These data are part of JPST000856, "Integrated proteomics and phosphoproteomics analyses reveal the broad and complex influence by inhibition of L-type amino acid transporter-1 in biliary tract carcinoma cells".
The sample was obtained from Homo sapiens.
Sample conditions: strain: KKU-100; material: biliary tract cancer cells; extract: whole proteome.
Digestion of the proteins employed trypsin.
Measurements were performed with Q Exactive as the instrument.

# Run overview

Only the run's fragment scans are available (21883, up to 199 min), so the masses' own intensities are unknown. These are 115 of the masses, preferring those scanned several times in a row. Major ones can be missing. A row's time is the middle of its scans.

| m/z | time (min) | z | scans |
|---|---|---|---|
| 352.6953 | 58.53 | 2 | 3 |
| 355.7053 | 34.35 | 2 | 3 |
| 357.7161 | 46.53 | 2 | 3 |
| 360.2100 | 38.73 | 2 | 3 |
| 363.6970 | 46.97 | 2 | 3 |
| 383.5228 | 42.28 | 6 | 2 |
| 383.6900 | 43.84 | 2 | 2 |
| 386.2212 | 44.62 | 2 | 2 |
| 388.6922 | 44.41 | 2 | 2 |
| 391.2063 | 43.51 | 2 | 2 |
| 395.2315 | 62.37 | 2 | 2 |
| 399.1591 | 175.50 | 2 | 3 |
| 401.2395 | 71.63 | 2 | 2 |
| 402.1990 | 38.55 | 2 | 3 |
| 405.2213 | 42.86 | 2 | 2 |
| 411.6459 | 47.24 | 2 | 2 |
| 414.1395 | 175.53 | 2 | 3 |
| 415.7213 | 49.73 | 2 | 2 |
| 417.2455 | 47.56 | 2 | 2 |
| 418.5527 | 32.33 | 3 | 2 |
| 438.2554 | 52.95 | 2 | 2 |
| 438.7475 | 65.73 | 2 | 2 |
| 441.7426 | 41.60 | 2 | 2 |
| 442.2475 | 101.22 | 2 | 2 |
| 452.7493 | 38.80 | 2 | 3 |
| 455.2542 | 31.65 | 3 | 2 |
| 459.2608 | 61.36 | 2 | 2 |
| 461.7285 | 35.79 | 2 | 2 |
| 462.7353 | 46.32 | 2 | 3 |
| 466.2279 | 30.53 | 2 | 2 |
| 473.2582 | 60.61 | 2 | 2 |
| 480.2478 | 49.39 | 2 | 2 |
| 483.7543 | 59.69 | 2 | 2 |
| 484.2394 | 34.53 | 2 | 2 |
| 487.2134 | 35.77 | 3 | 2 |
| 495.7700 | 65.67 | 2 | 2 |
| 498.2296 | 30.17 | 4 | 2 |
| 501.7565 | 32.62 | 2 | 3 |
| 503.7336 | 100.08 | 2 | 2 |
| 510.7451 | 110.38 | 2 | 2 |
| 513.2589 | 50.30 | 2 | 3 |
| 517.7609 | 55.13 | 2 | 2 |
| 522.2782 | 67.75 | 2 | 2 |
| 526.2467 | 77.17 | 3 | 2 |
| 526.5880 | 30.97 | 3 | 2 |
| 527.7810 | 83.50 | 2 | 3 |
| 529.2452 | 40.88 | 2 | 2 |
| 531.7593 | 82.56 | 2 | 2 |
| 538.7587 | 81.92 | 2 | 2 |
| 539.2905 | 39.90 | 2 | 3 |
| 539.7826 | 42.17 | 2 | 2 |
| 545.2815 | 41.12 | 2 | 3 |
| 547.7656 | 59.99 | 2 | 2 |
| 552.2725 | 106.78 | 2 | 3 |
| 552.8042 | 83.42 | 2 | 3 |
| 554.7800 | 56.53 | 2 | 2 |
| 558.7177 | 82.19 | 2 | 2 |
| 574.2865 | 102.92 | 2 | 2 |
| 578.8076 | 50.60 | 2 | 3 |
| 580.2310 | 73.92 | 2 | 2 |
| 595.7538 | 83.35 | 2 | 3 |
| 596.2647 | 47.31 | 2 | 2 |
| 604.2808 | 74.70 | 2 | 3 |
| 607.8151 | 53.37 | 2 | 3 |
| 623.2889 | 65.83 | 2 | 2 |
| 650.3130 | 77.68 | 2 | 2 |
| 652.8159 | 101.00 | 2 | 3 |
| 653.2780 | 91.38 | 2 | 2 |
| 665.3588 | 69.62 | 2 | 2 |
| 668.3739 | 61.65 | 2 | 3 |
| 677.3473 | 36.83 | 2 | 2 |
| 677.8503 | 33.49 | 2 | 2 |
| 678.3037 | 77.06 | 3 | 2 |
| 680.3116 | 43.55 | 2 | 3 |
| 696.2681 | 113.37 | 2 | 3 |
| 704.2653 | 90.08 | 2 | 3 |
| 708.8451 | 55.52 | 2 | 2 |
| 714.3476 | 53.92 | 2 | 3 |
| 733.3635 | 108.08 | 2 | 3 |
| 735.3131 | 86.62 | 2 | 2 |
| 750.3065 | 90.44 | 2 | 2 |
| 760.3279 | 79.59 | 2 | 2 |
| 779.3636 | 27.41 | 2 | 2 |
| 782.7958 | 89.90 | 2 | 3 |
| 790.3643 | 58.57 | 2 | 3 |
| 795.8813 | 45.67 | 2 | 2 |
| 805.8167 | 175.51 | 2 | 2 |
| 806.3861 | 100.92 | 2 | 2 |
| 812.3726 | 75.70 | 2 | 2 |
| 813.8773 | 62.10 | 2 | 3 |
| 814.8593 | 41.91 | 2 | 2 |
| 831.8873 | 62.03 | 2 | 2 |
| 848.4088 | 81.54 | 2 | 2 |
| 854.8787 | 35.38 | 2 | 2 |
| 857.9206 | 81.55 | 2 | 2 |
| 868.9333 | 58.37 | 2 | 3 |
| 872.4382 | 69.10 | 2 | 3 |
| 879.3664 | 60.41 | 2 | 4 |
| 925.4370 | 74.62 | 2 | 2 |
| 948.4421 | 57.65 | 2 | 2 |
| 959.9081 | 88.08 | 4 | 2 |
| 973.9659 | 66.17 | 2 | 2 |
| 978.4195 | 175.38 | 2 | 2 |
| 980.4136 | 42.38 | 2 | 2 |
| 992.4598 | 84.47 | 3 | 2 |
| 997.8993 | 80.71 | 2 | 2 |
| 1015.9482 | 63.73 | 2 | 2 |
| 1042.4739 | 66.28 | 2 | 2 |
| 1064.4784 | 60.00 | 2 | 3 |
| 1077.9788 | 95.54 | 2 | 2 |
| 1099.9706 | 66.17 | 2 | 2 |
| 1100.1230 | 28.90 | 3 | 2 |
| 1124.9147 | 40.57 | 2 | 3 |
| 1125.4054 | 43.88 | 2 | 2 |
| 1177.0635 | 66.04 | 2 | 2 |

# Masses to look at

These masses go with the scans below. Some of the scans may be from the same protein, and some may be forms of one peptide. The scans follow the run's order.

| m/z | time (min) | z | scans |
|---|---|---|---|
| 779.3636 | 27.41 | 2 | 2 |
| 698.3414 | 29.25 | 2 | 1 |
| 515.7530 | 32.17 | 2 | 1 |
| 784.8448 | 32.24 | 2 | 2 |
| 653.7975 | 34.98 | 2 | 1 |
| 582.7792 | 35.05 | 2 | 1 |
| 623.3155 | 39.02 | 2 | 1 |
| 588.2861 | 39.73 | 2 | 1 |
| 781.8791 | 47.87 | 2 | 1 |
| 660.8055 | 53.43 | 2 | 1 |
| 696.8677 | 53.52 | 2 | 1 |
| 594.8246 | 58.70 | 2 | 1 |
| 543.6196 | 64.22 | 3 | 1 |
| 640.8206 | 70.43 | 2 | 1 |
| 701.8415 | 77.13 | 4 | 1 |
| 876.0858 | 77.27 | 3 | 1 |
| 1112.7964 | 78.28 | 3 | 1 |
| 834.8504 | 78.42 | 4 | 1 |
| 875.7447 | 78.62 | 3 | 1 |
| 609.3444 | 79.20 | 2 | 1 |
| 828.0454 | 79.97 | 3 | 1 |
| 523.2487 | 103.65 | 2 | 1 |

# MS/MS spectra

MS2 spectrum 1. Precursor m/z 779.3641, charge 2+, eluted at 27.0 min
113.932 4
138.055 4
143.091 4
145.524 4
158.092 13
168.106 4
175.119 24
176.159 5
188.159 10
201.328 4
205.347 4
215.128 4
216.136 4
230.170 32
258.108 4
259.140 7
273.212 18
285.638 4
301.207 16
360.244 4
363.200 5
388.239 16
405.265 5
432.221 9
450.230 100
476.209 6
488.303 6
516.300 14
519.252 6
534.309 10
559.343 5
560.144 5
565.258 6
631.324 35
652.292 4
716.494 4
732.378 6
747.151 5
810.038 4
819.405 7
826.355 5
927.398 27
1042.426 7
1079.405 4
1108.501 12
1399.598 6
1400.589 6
Top hit: (tmt)-ASQN(deam)TSSSN(deam)SSTR - 99%
Protein: Zinc finger RNA-binding protein (ZFR, Q96KR1)
Annotation:
y4	450.230
b4	631.324
whole tag	230.170
y9	927.398
y1	175.119
a1	273.212
b1	301.207
b2	388.239
b3	516.300
y1-NH3	158.092
b9	1108.501
y4-H2O	432.221
b6	819.405
y2-NH3	259.140
y10	1042.426
a3	488.303
y5	565.258
b5	732.378
y8	826.355
y3	363.200
a2	360.244
y6	652.292

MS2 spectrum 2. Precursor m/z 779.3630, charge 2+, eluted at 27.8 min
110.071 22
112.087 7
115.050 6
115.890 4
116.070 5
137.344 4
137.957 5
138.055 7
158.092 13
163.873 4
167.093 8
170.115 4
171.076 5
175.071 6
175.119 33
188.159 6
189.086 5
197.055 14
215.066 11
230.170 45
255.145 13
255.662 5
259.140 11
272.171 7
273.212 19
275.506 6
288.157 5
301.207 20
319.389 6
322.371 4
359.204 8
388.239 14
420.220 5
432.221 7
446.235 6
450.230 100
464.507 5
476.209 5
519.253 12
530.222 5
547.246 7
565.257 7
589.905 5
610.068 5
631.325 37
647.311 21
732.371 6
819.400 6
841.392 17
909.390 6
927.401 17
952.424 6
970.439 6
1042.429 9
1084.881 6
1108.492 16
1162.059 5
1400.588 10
Same precursor as scan 1. Recurring here: scan 1's b5, b6, b9, y1, y4, y5, y9 and y10.
Top hit: (tmt)-ASQN(deam)TSSSN(deam)SSTR - 99%
Protein: Zinc finger RNA-binding protein (ZFR, Q96KR1)
Annotation:
y4	450.230
whole tag	230.170
b4	631.325
y1	175.119
b1	301.207
a1	273.212
y9	927.401
b9	1108.492
b2	388.239
y1-NH3	158.092
y2-NH3	259.140
y10	1042.429
y5-H2O	547.246
imm. R-NH3	112.087
y5	565.257
y4-H2O	432.221
b5	732.371
internal SS	175.071
b6	819.400
y9-H2O	909.390
internal TS	189.086
internal TS-H2O	171.076

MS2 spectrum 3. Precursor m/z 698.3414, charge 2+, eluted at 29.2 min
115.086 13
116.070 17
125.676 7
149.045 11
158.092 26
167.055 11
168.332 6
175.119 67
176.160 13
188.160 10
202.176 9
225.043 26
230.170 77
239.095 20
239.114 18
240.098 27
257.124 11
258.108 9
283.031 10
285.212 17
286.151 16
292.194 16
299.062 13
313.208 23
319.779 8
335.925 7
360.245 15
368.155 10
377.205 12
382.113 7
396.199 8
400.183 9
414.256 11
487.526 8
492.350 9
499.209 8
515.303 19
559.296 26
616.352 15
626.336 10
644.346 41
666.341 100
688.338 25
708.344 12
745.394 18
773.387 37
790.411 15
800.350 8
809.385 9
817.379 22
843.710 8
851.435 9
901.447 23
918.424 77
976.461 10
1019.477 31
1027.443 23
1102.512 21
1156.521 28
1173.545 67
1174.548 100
Top hit: (tmt)-M(ox)TTEEQQQR - 99%
Protein: Interferon regulatory factor 2-binding protein 1 (IRF2BP1, Q8IU81)
Annotation:
p-CH4SO^2	666.341
whole tag	230.170
y7	918.424
y1	175.119
b4-CH4SO	644.346
b5-CH4SO	773.387
y8	1019.477
y4	559.296
y1-NH3	158.092
y5	688.338
b6-CH4SO	901.447
y6	817.379
b3-CH4SO	515.303
y2-NH3	286.151
b1	377.205
b4	708.344
b2-CH4SO	414.256
y6-NH3	800.350

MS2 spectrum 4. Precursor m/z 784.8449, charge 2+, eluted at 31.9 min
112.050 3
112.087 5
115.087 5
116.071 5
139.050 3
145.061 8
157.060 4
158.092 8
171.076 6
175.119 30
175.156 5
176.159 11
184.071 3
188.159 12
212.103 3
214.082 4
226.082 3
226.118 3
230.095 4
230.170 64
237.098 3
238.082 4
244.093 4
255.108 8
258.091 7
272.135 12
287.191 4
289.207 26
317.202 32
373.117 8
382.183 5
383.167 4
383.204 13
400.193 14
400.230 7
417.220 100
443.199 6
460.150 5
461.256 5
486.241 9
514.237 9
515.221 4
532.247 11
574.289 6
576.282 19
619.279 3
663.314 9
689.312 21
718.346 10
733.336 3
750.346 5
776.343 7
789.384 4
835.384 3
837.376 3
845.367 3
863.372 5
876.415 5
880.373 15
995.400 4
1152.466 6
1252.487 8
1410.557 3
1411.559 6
Top hit: (tmt)-SPC(cam)DSSSSN(deam)GANR - 99%
Protein: Ceramide synthase 5 (CERS5, Q8N5B7)
Annotation:
y4	417.220
whole tag	230.170
b1	317.202
y1	175.119
a1	289.207
b4	689.312
y9	880.373
y4-NH3	400.193
y2-NH3	272.135
y5	532.247
y1-NH3	158.092
internal PC(cam)D	373.117
y12	1252.487
b5	776.343
internal PC(cam)	258.091
b9	1152.466
b3	574.289
imm. R-NH3	112.087
internal PC(cam)DS	460.150
b6	863.372
y10	995.400
internal N(deam)GA	244.093
internal PC(cam)-CO	230.095
y5-NH3	515.221
b6-H2O	845.367
a6	835.384
y6	619.279

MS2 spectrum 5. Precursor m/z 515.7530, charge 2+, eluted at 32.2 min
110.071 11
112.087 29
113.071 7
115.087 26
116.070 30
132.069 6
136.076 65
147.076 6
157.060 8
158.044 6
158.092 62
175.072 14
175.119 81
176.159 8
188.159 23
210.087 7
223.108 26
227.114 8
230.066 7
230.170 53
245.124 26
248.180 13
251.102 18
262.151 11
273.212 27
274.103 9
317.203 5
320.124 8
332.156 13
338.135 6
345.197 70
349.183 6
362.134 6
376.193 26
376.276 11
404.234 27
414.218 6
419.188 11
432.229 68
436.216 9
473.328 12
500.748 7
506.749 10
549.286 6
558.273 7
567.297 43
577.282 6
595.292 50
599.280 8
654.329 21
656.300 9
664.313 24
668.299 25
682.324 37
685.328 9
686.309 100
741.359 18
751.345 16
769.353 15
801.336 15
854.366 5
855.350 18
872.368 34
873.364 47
Top hit: (tmt)-DSYSSSR - 99%
Protein: RNA-binding motif protein, X chromosome (RBMX, P38159) (or a close relative)
Annotation:
y6	686.309
y1	175.119
b1	345.197
b2	432.229
imm. Y	136.076
y1-NH3	158.092
whole tag	230.170
b3	595.292
a3	567.297
b4	682.324
imm. R-NH3	112.087
a2	404.234
y2-NH3	245.124
internal SY-CO	223.108
y6-H2O	668.299
b4-H2O	664.313
a4	654.329
a5	741.359
internal SY	251.102
b5-H2O	751.345
b5	769.353
internal SS	175.072
y3-NH3	332.156
y4-NH3	419.188
y2	262.151
p-H2O^2	506.749
y4	436.216
internal SYS-H2O	320.124
internal SS-H2O	157.060
y5	599.280
internal SS-CO	147.076
b3-H2O	577.282
internal SYS	338.135
y3	349.183
b2-H2O	414.218
a1	317.203

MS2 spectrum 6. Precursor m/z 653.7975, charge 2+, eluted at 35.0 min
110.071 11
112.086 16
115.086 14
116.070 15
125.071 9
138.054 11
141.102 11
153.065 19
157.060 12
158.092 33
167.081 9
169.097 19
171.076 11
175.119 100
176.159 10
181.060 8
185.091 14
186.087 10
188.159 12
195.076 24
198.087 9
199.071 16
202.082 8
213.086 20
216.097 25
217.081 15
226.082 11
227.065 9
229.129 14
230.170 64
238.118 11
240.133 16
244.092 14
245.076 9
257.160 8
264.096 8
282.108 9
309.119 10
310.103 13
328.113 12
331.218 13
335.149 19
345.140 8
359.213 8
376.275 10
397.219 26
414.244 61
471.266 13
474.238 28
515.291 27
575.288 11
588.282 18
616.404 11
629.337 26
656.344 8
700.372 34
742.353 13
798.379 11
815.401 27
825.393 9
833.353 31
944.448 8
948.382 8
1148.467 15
Top hit: (tmt)-EDGGPGTEC(cam)R - 99%
Protein: KICSTOR complex protein SZT2 (SZT2, Q5T011)
Annotation:
y1	175.119
whole tag	230.170
y1-NH3	158.092
y8	833.353
b2	474.238
y2	335.149
b4	588.282
imm. R-NH3	112.086
b6	742.353
a1	331.218
b7-H2O	825.393
b1	359.213
y9	948.382

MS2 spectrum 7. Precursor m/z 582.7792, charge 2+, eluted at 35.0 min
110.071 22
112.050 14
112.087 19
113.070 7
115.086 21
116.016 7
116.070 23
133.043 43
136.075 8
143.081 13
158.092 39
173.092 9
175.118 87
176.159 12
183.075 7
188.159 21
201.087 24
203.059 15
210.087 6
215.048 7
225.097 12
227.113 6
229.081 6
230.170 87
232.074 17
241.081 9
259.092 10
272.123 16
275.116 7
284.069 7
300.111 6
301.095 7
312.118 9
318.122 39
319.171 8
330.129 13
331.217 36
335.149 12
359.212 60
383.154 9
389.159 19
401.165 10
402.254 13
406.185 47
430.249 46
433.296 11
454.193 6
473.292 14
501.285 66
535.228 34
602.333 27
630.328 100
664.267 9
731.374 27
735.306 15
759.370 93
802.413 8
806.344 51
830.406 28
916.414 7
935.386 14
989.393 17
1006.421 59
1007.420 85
Top hit: (tmt)-EAAEEAC(cam)R - 99%
Protein: Mitochondrial intermediate peptidase (MIPEP, Q99797)
Annotation:
b4	630.328
b5	759.370
whole tag	230.170
y1	175.118
b3	501.285
b1	359.212
y7	806.344
y3	406.185
b2	430.249
imm. C(cam)	133.043
y2-NH3	318.122
y1-NH3	158.092
a1	331.217
y4	535.228
b6	830.406
a5	731.374
a4	602.333
internal AE	201.087
internal AA-CO	115.086
imm. R-NH3	112.087
y3-NH3	389.159
internal AC(cam)	232.074
internal AAE	272.123
y6	735.306
a3	473.292
a2	402.254
internal AEE	330.129
internal AA	143.081
y2	335.149
internal AAEE	401.165
internal EE	259.092
internal EE-H2O	241.081
internal AE-CO	173.092
y5	664.267
internal AEE-H2O	312.118
a6	802.413
internal AE-H2O	183.075

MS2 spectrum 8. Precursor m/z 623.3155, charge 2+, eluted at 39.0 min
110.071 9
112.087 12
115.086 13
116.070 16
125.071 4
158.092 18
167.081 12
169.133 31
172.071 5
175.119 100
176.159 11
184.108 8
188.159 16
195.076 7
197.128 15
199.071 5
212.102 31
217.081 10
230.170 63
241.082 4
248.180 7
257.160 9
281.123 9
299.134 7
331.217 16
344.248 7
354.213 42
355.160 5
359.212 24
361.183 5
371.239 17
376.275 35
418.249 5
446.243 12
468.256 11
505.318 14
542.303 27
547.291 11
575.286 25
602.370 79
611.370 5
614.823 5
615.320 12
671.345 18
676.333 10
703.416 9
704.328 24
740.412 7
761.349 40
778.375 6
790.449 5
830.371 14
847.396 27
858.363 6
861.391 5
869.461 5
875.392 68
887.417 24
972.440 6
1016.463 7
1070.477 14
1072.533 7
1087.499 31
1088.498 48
Top hit: (tmt)-ESEEGNPVR - 99%
Protein: 17S U2 SnRNP complex component HTATSF1 (HTATSF1, O43719)
Annotation:
y1	175.119
b6	875.392
whole tag	230.170
y3-NH3	354.213
b5	761.349
internal PV-CO	169.133
internal NP	212.102
a6	847.396
y5	542.303
b3	575.286
y8	887.417
b1	359.212
b4	704.328
y1-NH3	158.092
y6	671.345
y3	371.239
a1	331.217
internal PV	197.128
imm. R-NH3	112.087
b2	446.243
y4-NH3	468.256
a3	547.291
internal SE	217.081
a4	676.333
y2-NH3	257.160
internal NP-CO	184.108
b6-NH3	858.363
b7	972.440
internal SE-H2O	199.071
a2	418.249
internal GN	172.071

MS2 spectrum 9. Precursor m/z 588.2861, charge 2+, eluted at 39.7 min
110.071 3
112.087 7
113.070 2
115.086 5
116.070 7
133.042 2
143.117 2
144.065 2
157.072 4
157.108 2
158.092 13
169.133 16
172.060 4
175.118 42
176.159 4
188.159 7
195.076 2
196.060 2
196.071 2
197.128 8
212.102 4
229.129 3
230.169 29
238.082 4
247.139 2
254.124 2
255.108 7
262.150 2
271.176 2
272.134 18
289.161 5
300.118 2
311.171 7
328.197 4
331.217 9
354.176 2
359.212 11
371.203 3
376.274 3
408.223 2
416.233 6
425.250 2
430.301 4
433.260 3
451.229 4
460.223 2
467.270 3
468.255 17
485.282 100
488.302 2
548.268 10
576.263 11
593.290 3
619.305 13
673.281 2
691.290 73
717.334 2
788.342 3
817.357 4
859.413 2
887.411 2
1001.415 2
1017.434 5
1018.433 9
Top hit: (tmt)-EGC(cam)DPVNR - 99%
Protein: Prolyl endopeptidase (PREP, P48147)
Annotation:
y4	485.282
b4	691.290
y1	175.118
whole tag	230.169
y2-NH3	272.134
y4-NH3	468.255
internal PV-CO	169.133
y1-NH3	158.092
b3	576.263
b1	359.212
a3	548.268
a1	331.217
internal PV	197.128
imm. R-NH3	112.087
internal PVN	311.171
b2	416.233
y2	289.161
y7	817.357
y3-NH3	371.203
b5	788.342
y4-H2O	467.270
a6	859.413
b6	887.411
y1-H2O	157.108
imm. C(cam)	133.042
b4-H2O	673.281

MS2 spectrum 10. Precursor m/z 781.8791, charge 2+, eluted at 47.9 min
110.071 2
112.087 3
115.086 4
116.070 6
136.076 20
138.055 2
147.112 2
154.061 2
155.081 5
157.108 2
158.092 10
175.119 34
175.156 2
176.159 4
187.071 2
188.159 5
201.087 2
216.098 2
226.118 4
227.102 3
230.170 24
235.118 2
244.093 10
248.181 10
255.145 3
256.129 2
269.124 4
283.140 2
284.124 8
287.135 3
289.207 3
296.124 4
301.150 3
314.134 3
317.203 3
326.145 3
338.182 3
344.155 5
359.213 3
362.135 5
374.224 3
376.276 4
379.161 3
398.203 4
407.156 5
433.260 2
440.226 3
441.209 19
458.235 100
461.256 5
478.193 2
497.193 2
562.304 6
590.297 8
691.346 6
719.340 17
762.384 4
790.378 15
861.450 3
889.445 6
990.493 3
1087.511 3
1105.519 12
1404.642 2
Top hit: (tmt)-SGSEEAVTDPGER - 99%
Protein: Piezo-type mechanosensitive ion channel component 1 (PIEZO1, Q92508)
Annotation:
y4	458.235
y1	175.119
whole tag	230.170
y4-NH3	441.209
b5	719.340
b6	790.378
b9	1105.519
y1-NH3	158.092
internal PGE	284.124
b4	590.297
a5	691.346
b7	889.445
a4	562.304
internal PG	155.081
y3-NH3	344.155
b3	461.256
a6	762.384
internal TDP-H2O	296.124
b1	317.203
imm. R-NH3	112.087
a7	861.450
b2	374.224
y2-NH3	287.135
internal TDP	314.134
b8	990.493
a1	289.207
b9-H2O	1087.511
y4-H2O	440.226
a3	433.260
y1-H2O	157.108
internal GE	187.071
internal EA	201.087

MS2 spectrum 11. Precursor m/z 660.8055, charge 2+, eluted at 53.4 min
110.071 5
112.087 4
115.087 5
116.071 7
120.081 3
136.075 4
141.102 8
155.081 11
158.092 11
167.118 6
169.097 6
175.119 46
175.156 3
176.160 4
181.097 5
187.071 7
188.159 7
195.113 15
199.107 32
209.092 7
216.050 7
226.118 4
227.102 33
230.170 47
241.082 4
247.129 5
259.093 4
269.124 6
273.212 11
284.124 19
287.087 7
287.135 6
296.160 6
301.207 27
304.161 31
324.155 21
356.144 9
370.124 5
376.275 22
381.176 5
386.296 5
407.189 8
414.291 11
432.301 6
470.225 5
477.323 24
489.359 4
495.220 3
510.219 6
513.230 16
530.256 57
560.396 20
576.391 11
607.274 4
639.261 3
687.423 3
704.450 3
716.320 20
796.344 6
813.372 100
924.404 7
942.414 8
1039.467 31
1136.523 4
Top hit: (ac)-AAPPEPGEPEER - 99%
Protein: Cytochrome c oxidase assembly protein COX20, mitochondrial (COX20, Q5RI15)
Annotation:
y7	813.372
y4	530.256
y1	175.119
internal PE	227.102
internal PE-CO	199.107
y2	304.161
y9	1039.467
internal PPE	324.155
y6	716.320
internal EPG	284.124
y4-NH3	513.230
internal PP	195.113
internal PG	155.081
y1-NH3	158.092
internal EPE	356.144
y8	942.414
y7^2	407.189
internal AP-CO	141.102
internal PE-H2O	209.092
internal GE	187.071
y8-H2O	924.404
y7-NH3	796.344
y2-NH3	287.135
internal PP-CO	167.118
internal PEPGE	510.219
internal AP	169.097
internal PEPG	381.176
internal EE	259.093
imm. R-NH3	112.087
internal EE-H2O	241.082
internal PPEPGE	607.274
y10	1136.523
internal PGEPEE	639.261

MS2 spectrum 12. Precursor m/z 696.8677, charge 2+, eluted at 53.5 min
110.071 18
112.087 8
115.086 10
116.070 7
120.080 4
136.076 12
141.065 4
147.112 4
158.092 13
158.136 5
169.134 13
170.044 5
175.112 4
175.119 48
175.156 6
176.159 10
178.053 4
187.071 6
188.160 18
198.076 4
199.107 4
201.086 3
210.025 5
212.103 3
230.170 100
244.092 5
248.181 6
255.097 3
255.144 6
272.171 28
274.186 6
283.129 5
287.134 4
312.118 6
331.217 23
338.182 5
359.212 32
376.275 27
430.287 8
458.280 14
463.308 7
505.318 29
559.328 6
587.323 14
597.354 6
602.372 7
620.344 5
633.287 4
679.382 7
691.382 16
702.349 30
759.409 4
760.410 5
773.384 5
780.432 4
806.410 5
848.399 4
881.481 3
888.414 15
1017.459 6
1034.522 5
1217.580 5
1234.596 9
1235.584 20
Top hit: (tmt)-EVEDADEK(tmt) - 99%
Protein: 17S U2 SnRNP complex component HTATSF1 (HTATSF1, O43719)
Annotation:
whole tag	230.170
b1	359.212
b4	702.349
y2	505.318
y1	376.275
a1	331.217
y4	691.382
b6	888.414
b3	587.323
b2	458.280
a2	430.287
a3	559.328
b7	1017.459
b5	773.384
y7	1034.522
y3	620.344
y5	806.410

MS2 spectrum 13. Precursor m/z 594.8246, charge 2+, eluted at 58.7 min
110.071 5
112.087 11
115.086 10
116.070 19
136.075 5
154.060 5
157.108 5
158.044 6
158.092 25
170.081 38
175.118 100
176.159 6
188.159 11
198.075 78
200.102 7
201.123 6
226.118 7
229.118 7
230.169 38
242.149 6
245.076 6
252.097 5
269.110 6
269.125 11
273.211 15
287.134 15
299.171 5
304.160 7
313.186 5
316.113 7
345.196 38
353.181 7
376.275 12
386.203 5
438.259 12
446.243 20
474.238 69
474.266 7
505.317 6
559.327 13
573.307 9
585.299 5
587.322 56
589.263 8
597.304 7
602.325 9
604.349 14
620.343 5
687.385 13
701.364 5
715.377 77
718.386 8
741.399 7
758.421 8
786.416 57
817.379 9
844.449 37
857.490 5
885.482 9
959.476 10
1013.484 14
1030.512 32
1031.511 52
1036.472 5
Top hit: (tmt)-DEIQAVER - 99%
Protein: Cytoplasmic aconitate hydratase (ACO1, P21399)
Annotation:
y1	175.118
b4	715.377
b2	474.238
b5	786.416
b3	587.322
b1	345.196
whole tag	230.169
y7	844.449
y1-NH3	158.092
a2	446.243
y2-NH3	287.134
a4	687.385
a3	559.327
imm. R-NH3	112.087
b6	885.482
y5	602.325
a5	758.421
y2	304.160
y4	474.266
internal QA	200.102
internal VE	229.118
internal IQ	242.149
internal VE-CO	201.123
y3-NH3	386.203
internal QAV	299.171
internal IQA	313.186
y1-H2O	157.108
y5-NH3	585.299
a6	857.490

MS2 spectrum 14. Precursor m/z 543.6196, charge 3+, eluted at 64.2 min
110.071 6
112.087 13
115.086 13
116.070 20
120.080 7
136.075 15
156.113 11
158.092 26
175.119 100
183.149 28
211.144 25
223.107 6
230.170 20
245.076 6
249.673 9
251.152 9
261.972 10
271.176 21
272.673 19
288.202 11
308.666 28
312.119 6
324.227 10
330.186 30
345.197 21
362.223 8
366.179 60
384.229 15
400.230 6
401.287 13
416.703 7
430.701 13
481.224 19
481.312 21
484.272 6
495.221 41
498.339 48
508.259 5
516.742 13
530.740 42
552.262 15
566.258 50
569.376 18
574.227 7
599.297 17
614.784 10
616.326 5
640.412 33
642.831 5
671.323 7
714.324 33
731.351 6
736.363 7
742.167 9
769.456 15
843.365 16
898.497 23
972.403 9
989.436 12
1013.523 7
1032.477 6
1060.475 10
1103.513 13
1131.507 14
Top hit: (tmt)-DRDDEEAAPLLR - 99%
Protein: H(+)/Cl(-) exchange transporter 7 (CLCN7, P51798)
Annotation:
y1	175.119
b4^2	366.179
b8^2	566.258
y4	498.339
b7^2	530.740
b6^2	495.221
y6	640.412
b4-NH3	714.324
internal PL-CO	183.149
b3^2	308.666
y1-NH3	158.092
internal PL	211.144
y8	898.497
y4-NH3	481.312
b1	345.197
y2-NH3	271.176
whole tag	230.170
y5	569.376
b3-NH3	599.297
b5-NH3	843.365
y7	769.456
b8	1131.507
imm. R-NH3	112.087
y3	401.287
a8	1103.513
b5^2	430.701
b6	989.436
y2	288.202
b9^2	614.784
internal PLL	324.227
b7	1060.475
b2^2	251.152
y4^2	249.673
b6-NH3	972.403
y9	1013.523
b10^2	671.323
b4	731.351
b2-NH3	484.272
a7	1032.477
internal DE	245.076
y11^2	642.831
b3	616.326

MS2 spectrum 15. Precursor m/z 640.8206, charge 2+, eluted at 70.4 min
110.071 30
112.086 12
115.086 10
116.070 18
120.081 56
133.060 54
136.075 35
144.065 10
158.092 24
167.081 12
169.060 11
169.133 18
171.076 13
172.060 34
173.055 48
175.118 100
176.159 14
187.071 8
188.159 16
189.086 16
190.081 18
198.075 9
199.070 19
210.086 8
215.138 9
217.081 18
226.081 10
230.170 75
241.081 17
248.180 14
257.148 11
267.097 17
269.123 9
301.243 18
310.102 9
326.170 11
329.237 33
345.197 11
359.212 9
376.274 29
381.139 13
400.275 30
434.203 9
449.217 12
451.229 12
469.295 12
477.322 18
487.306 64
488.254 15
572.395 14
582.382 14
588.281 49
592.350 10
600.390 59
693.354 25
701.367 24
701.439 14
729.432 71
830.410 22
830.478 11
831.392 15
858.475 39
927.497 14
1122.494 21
Top hit: (tmt)-N(deam)QDLEFER - 95%
Protein: Cytoplasmic aconitate hydratase (ACO1, P21399)
Annotation:
y1	175.118
whole tag	230.170
imm. F	120.081
b3	588.281
y5	693.354
b4	701.367
y1-NH3	158.092
b5	830.410
imm. R-NH3	112.086
y3	451.229
b1	345.197
y3-NH3	434.203

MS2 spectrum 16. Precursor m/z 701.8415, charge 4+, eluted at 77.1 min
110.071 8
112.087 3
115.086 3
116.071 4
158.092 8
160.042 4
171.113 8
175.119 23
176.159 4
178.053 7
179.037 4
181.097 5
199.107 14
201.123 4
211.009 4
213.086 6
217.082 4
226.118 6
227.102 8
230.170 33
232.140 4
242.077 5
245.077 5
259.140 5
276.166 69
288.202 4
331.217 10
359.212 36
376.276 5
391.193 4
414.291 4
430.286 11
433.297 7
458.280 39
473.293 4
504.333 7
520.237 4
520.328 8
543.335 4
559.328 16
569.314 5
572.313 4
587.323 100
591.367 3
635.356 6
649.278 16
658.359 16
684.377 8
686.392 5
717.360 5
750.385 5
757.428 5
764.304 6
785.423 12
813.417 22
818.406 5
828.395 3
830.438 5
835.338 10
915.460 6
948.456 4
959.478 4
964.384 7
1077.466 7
Top hit: (tmt)-EVEPEPTEDK(tmt)DLEADEEDTR - 99%
Protein: Eukaryotic translation initiation factor 2 subunit 2 (EIF2S2, P20042)
Annotation:
b3	587.323
y2	276.166
b2	458.280
b1	359.212
whole tag	230.170
y1	175.119
b5	813.417
a3	559.328
y5	649.278
internal PT	199.107
a5	785.423
a2	430.286
a1	331.217
y7	835.338
y1-NH3	158.092
internal EP	227.102
b4	684.377
internal PT-CO	171.113
y8	964.384
y9	1077.466
internal PTEDK(tmt)D	915.460
y6	764.304
internal ED	245.077
internal EDK(tmt)D	717.360
internal PT-H2O	181.097
y2-NH3	259.140
b3-H2O	569.314
y4	520.237
y3	391.193
internal DK(tmt)	473.293
internal DT	217.082
imm. R-NH3	112.087

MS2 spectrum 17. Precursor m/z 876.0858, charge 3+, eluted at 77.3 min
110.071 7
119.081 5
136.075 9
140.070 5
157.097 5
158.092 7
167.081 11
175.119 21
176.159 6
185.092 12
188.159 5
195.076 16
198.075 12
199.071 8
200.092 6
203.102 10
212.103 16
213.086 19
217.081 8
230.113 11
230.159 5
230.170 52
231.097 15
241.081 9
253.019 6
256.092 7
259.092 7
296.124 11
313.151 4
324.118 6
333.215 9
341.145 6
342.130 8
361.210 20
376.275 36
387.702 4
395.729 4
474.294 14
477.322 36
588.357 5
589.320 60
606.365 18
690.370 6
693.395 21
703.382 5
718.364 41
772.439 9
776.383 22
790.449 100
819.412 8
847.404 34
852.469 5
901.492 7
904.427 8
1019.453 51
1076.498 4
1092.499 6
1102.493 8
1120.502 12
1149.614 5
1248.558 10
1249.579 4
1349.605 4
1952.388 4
Top hit: (tmt)-MLDEEGDTQTEETQPSETK(tmt) - 99%
Protein: Eukaryotic translation initiation factor 2 subunit 2 (EIF2S2, P20042)
Annotation:
y5	790.449
b3	589.320
whole tag	230.170
b7	1019.453
b4	718.364
y2	477.322
y1	376.275
b5	847.404
y4	693.395
b1	361.210
internal TE-H2O	213.086
y3	606.365
internal TQ-H2O	212.103
internal TE	231.097
b2	474.294
internal PS	185.092
b8	1120.502
internal TQ	230.113
internal PS-H2O	167.081
b9	1248.558
internal TE-CO	203.102
a1	333.215
y5-H2O	772.439
internal EE-H2O	241.081
internal DT-H2O	199.071
b6	904.427
a5	819.412
b8-H2O	1102.493
internal DT	217.081
internal EE	259.092
a4	690.370
a8	1092.499
internal PS-CO	157.097
y3-H2O	588.357
y2-H2O^2	230.159
b10	1349.605
y5^2	395.729
internal QPS	313.151

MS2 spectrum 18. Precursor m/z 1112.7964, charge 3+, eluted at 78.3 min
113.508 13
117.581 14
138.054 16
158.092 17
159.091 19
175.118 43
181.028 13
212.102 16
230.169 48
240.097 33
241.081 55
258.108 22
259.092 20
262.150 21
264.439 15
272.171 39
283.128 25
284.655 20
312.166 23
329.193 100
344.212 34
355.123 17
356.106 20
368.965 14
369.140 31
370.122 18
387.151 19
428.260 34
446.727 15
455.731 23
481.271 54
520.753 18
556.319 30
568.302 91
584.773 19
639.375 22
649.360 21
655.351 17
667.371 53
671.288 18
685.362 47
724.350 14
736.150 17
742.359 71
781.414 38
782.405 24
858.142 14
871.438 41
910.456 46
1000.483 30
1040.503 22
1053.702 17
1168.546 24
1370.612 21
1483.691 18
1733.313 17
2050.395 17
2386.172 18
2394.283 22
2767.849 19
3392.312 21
Top hit: (tmt)-NHSVNEEEQEEQGEGS(ph)EDEWEQVGPR - 99%
Protein: Ubiquitin carboxyl-terminal hydrolase 10 (USP10, Q14694)
Annotation:
y3	329.193
b3	568.302
internal EE-H2O	241.081
b2	481.271
b4	667.371
whole tag	230.169
y6	685.362
b6	910.456
y1	175.118
y7	871.438
y2	272.171
b5	781.414
y4	428.260
b1	344.212
internal EQ-H2O	240.097
internal EEQ-H2O	369.140
y5	556.319
y8	1000.483
b8	1168.546
y3-NH3	312.166
b6^2	455.731
internal EQ	258.108
a4	639.375
b4-H2O	649.360
b3^2	284.655
internal EE	259.092
internal EEQ	387.151
b8^2	584.773
imm. W	159.091
y1-NH3	158.092
b6-H2O^2	446.727

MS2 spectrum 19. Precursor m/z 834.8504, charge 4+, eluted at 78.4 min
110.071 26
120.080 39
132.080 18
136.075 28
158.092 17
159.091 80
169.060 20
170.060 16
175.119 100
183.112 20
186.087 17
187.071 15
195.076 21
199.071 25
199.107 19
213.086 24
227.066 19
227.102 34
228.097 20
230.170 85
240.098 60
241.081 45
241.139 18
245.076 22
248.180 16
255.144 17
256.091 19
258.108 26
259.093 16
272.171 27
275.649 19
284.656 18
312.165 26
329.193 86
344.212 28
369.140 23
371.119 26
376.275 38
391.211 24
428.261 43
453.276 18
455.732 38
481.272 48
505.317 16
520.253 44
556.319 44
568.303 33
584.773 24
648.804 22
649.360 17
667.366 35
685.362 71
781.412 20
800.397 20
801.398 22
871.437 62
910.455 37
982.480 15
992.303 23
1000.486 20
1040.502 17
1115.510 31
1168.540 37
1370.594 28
The same neutral mass as scan 18, in a different charge state and at about the same time. The peaks in common include scan 18's y1, y2, y3, y4, y5, y6, y7 and y8.
Top hit: (tmt)-NHSVNEEEQEEQGEGS(ph)EDEWEQVGPR - 99%
Protein: Ubiquitin carboxyl-terminal hydrolase 10 (USP10, Q14694)
Annotation:
y1	175.119
y3	329.193
whole tag	230.170
imm. W	159.091
y6	685.362
y7	871.437
internal EQ-H2O	240.098
b2	481.272
internal EE-H2O	241.081
b7^2	520.253
y5	556.319
y4	428.261
b6^2	455.732
b6	910.455
b8	1168.540
b4	667.366
b3	568.303
y9	1115.510
y12-H3PO4	1370.594
b1	344.212
y2	272.171
internal EQ	258.108
imm. H	110.071
y3-NH3	312.165
b8^2	584.773
b5^2	391.211
b9^2	648.804
internal ED	245.076
b5	781.412
internal GE-H2O	169.060
y8	1000.486
internal ED-H2O	227.066
b3-H2O^2	275.649
b2^2	241.139
a2	453.276
b3^2	284.656
b4-H2O	649.360
y1-NH3	158.092
y2-NH3	255.144
internal QG	186.087
internal EE	259.093
y8-H2O	982.480
internal GE	187.071

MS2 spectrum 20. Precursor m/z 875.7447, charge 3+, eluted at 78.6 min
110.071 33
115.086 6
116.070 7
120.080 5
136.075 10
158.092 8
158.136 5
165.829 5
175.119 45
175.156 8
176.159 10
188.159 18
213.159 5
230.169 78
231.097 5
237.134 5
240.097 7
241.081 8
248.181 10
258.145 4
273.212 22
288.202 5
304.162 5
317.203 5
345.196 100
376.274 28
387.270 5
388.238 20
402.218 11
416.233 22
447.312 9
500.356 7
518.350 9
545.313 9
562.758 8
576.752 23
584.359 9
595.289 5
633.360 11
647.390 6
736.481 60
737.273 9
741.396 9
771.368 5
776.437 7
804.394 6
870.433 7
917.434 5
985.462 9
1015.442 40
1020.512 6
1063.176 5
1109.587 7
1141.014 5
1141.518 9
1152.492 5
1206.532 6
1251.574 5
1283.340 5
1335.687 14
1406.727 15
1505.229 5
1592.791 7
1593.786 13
Top hit: (tmt)-N(deam)GPLEEDGERYDEDEEAAK(tmt) - 99%
Protein: Glycogen [starch] synthase, muscle (GYS1, P13807)
Annotation:
b1	345.196
whole tag	230.169
y1	376.274
b2	402.218
imm. Y	136.075
b5	741.396
b7	985.462
y18^2 isotope	1141.518
y2	447.312
y3	518.350
y5	776.437
b6	870.433
y4	647.390
y18^2	1141.014
a1	317.203

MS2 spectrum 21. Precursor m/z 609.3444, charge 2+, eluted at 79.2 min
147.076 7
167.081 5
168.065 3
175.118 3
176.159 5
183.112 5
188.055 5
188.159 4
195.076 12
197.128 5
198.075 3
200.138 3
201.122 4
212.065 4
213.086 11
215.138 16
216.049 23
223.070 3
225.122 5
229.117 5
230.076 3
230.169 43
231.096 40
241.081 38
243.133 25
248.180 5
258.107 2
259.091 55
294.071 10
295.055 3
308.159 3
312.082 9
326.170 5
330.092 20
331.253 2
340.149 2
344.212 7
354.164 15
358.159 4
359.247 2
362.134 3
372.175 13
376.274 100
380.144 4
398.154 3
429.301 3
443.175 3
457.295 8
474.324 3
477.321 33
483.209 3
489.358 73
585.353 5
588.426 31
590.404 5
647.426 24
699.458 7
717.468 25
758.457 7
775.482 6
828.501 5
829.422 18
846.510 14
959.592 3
Top hit: EELEEVIK(tmt) - 99%
Protein: Proteasome subunit alpha type-5 (PSMA5, P28066)
Annotation:
y1	376.274
y2	489.358
b2	259.091
whole tag	230.169
a2	231.096
b2-H2O	241.081
y3	588.426
y4	717.468
internal EL	243.133
internal EL-CO	215.138
b3-H2O	354.164
y5	846.510
b3	372.175
y4-H2O	699.458
y5-H2O	828.501
internal EL-H2O	225.122
internal EV	229.117
internal EV-CO	201.122
internal EEV	358.159
b4-H2O	483.209
y6	959.592
internal EEV-H2O	340.149
y1-NH3	359.247

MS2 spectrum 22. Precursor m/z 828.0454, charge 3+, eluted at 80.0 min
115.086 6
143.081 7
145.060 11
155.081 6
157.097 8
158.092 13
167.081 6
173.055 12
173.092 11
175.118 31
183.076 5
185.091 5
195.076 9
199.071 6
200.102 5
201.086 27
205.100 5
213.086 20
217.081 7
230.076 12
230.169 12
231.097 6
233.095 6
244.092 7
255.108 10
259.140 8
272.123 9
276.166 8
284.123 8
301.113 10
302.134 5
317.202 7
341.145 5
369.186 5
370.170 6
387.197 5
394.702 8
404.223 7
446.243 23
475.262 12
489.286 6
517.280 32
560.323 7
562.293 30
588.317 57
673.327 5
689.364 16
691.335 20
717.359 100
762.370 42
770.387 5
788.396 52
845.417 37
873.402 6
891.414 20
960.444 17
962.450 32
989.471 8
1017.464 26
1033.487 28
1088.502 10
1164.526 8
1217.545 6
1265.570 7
Top hit: (tmt)-SEAAEAGN(deam)GAETMAAEAESAQTR - 99%
Protein: A-kinase anchor protein 8 (AKAP8, O43823)
Annotation:
b5	717.359
b4	588.317
b6	788.396
y7	762.370
b7	845.417
y9	962.450
b3	517.280
y1	175.118
y5	562.293
y10	1033.487
internal EA	201.086
b9	1017.464
b2	446.243
y6	691.335
internal ET-H2O	213.086
y8	891.414
b8	960.444
a5	689.364
y1-NH3	158.092
internal GN(deam)	173.055
whole tag	230.169
y4	475.262
internal GN(deam)G	230.076
internal GN(deam)-CO	145.060
internal EA-CO	173.092
internal AGN(deam)G	301.113
b10	1088.502
internal EAA	272.123
y11	1164.526
internal AET-H2O	284.123
y2-NH3	259.140
y2	276.166
a9	989.471
internal AGN(deam)	244.092
y3	404.223
internal ES	217.081
internal AA	143.081
b1	317.202
y12	1265.570
a4	560.323
internal TM	233.095
internal ET	231.097
y8-H2O	873.402
b11	1217.545
internal ES-H2O	199.071
internal AA-CO	115.086
a3	489.286
internal TM-CO	205.100
internal AQ	200.102
b6-H2O	770.387
y3-NH3	387.197
internal AET	302.134
internal EA-H2O	183.076
y6-H2O	673.327

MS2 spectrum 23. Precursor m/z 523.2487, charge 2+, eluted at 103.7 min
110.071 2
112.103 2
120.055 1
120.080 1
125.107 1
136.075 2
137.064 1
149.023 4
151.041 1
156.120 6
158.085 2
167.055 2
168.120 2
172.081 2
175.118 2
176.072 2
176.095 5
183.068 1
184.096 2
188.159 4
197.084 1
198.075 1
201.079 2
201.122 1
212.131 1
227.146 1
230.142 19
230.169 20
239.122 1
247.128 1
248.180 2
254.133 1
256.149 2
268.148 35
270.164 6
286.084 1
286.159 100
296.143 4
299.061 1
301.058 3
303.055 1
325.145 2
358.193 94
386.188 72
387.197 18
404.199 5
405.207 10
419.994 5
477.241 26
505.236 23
Top hit: none found

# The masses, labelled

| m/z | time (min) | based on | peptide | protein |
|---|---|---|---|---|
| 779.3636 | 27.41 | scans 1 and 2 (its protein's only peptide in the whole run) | (tmt)-ASQN(deam)TSSSN(deam)SSTR | ZFR (rests on one peptide) |
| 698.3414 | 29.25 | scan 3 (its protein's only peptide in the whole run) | (tmt)-M(ox)TTEEQQQR | IRF2BP1 (rests on one peptide) |
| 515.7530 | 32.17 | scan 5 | (tmt)-DSYSSSR | RBMX (or a close relative) |
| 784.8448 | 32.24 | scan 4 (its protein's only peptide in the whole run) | (tmt)-SPC(cam)DSSSSN(deam)GANR | CERS5 (rests on one peptide) |
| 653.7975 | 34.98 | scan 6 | (tmt)-EDGGPGTEC(cam)R | SZT2 |
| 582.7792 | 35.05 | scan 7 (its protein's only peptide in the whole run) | (tmt)-EAAEEAC(cam)R | MIPEP (rests on one peptide) |
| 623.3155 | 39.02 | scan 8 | (tmt)-ESEEGNPVR | HTATSF1 |
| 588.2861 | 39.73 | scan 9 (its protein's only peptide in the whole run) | (tmt)-EGC(cam)DPVNR | PREP (rests on one peptide) |
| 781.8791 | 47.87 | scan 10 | (tmt)-SGSEEAVTDPGER | PIEZO1 |
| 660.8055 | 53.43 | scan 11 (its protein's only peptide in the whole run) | (ac)-AAPPEPGEPEER | COX20 (rests on one peptide) |
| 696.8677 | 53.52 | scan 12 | (tmt)-EVEDADEK(tmt) | HTATSF1 |
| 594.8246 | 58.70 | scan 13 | (tmt)-DEIQAVER | ACO1 |
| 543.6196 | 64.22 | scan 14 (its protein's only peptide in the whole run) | (tmt)-DRDDEEAAPLLR | CLCN7 (rests on one peptide) |
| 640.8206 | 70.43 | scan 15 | (tmt)-N(deam)QDLEFER | ACO1 |
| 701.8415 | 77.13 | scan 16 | (tmt)-EVEPEPTEDK(tmt)DLEADEEDTR | EIF2S2 |
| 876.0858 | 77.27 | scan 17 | (tmt)-MLDEEGDTQTEETQPSETK(tmt) | EIF2S2 |
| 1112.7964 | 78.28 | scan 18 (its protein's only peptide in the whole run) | (tmt)-NHSVNEEEQEEQGEGS(ph)EDEWEQVGPR | USP10 (rests on one peptide) |
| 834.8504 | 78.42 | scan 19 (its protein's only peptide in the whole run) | (tmt)-NHSVNEEEQEEQGEGS(ph)EDEWEQVGPR | USP10 (rests on one peptide) |
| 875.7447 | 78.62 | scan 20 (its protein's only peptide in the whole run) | (tmt)-N(deam)GPLEEDGERYDEDEEAAK(tmt) | GYS1 (rests on one peptide) |
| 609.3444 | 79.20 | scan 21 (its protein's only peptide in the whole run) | EELEEVIK(tmt) | PSMA5 (rests on one peptide) |
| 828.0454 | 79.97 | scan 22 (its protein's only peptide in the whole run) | (tmt)-SEAAEAGN(deam)GAETMAAEAESAQTR | AKAP8 (rests on one peptide) |
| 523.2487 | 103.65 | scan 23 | unassigned | - |

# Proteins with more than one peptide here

- Scans 8 and 12: 2 peptides of 17S U2 SnRNP complex component HTATSF1 (HTATSF1, O43719). These scans cover residues 484-492 and 688-695 of its 755 residues.
- Scans 13 and 15: 2 peptides of Cytoplasmic aconitate hydratase (ACO1, P21399). These scans cover residues 142-149 and 594-601 of its 889 residues.
- Scans 16 and 17: 2 peptides of Eukaryotic translation initiation factor 2 subunit 2 (EIF2S2, P20042). These scans cover residues 24-62 of its 333 residues.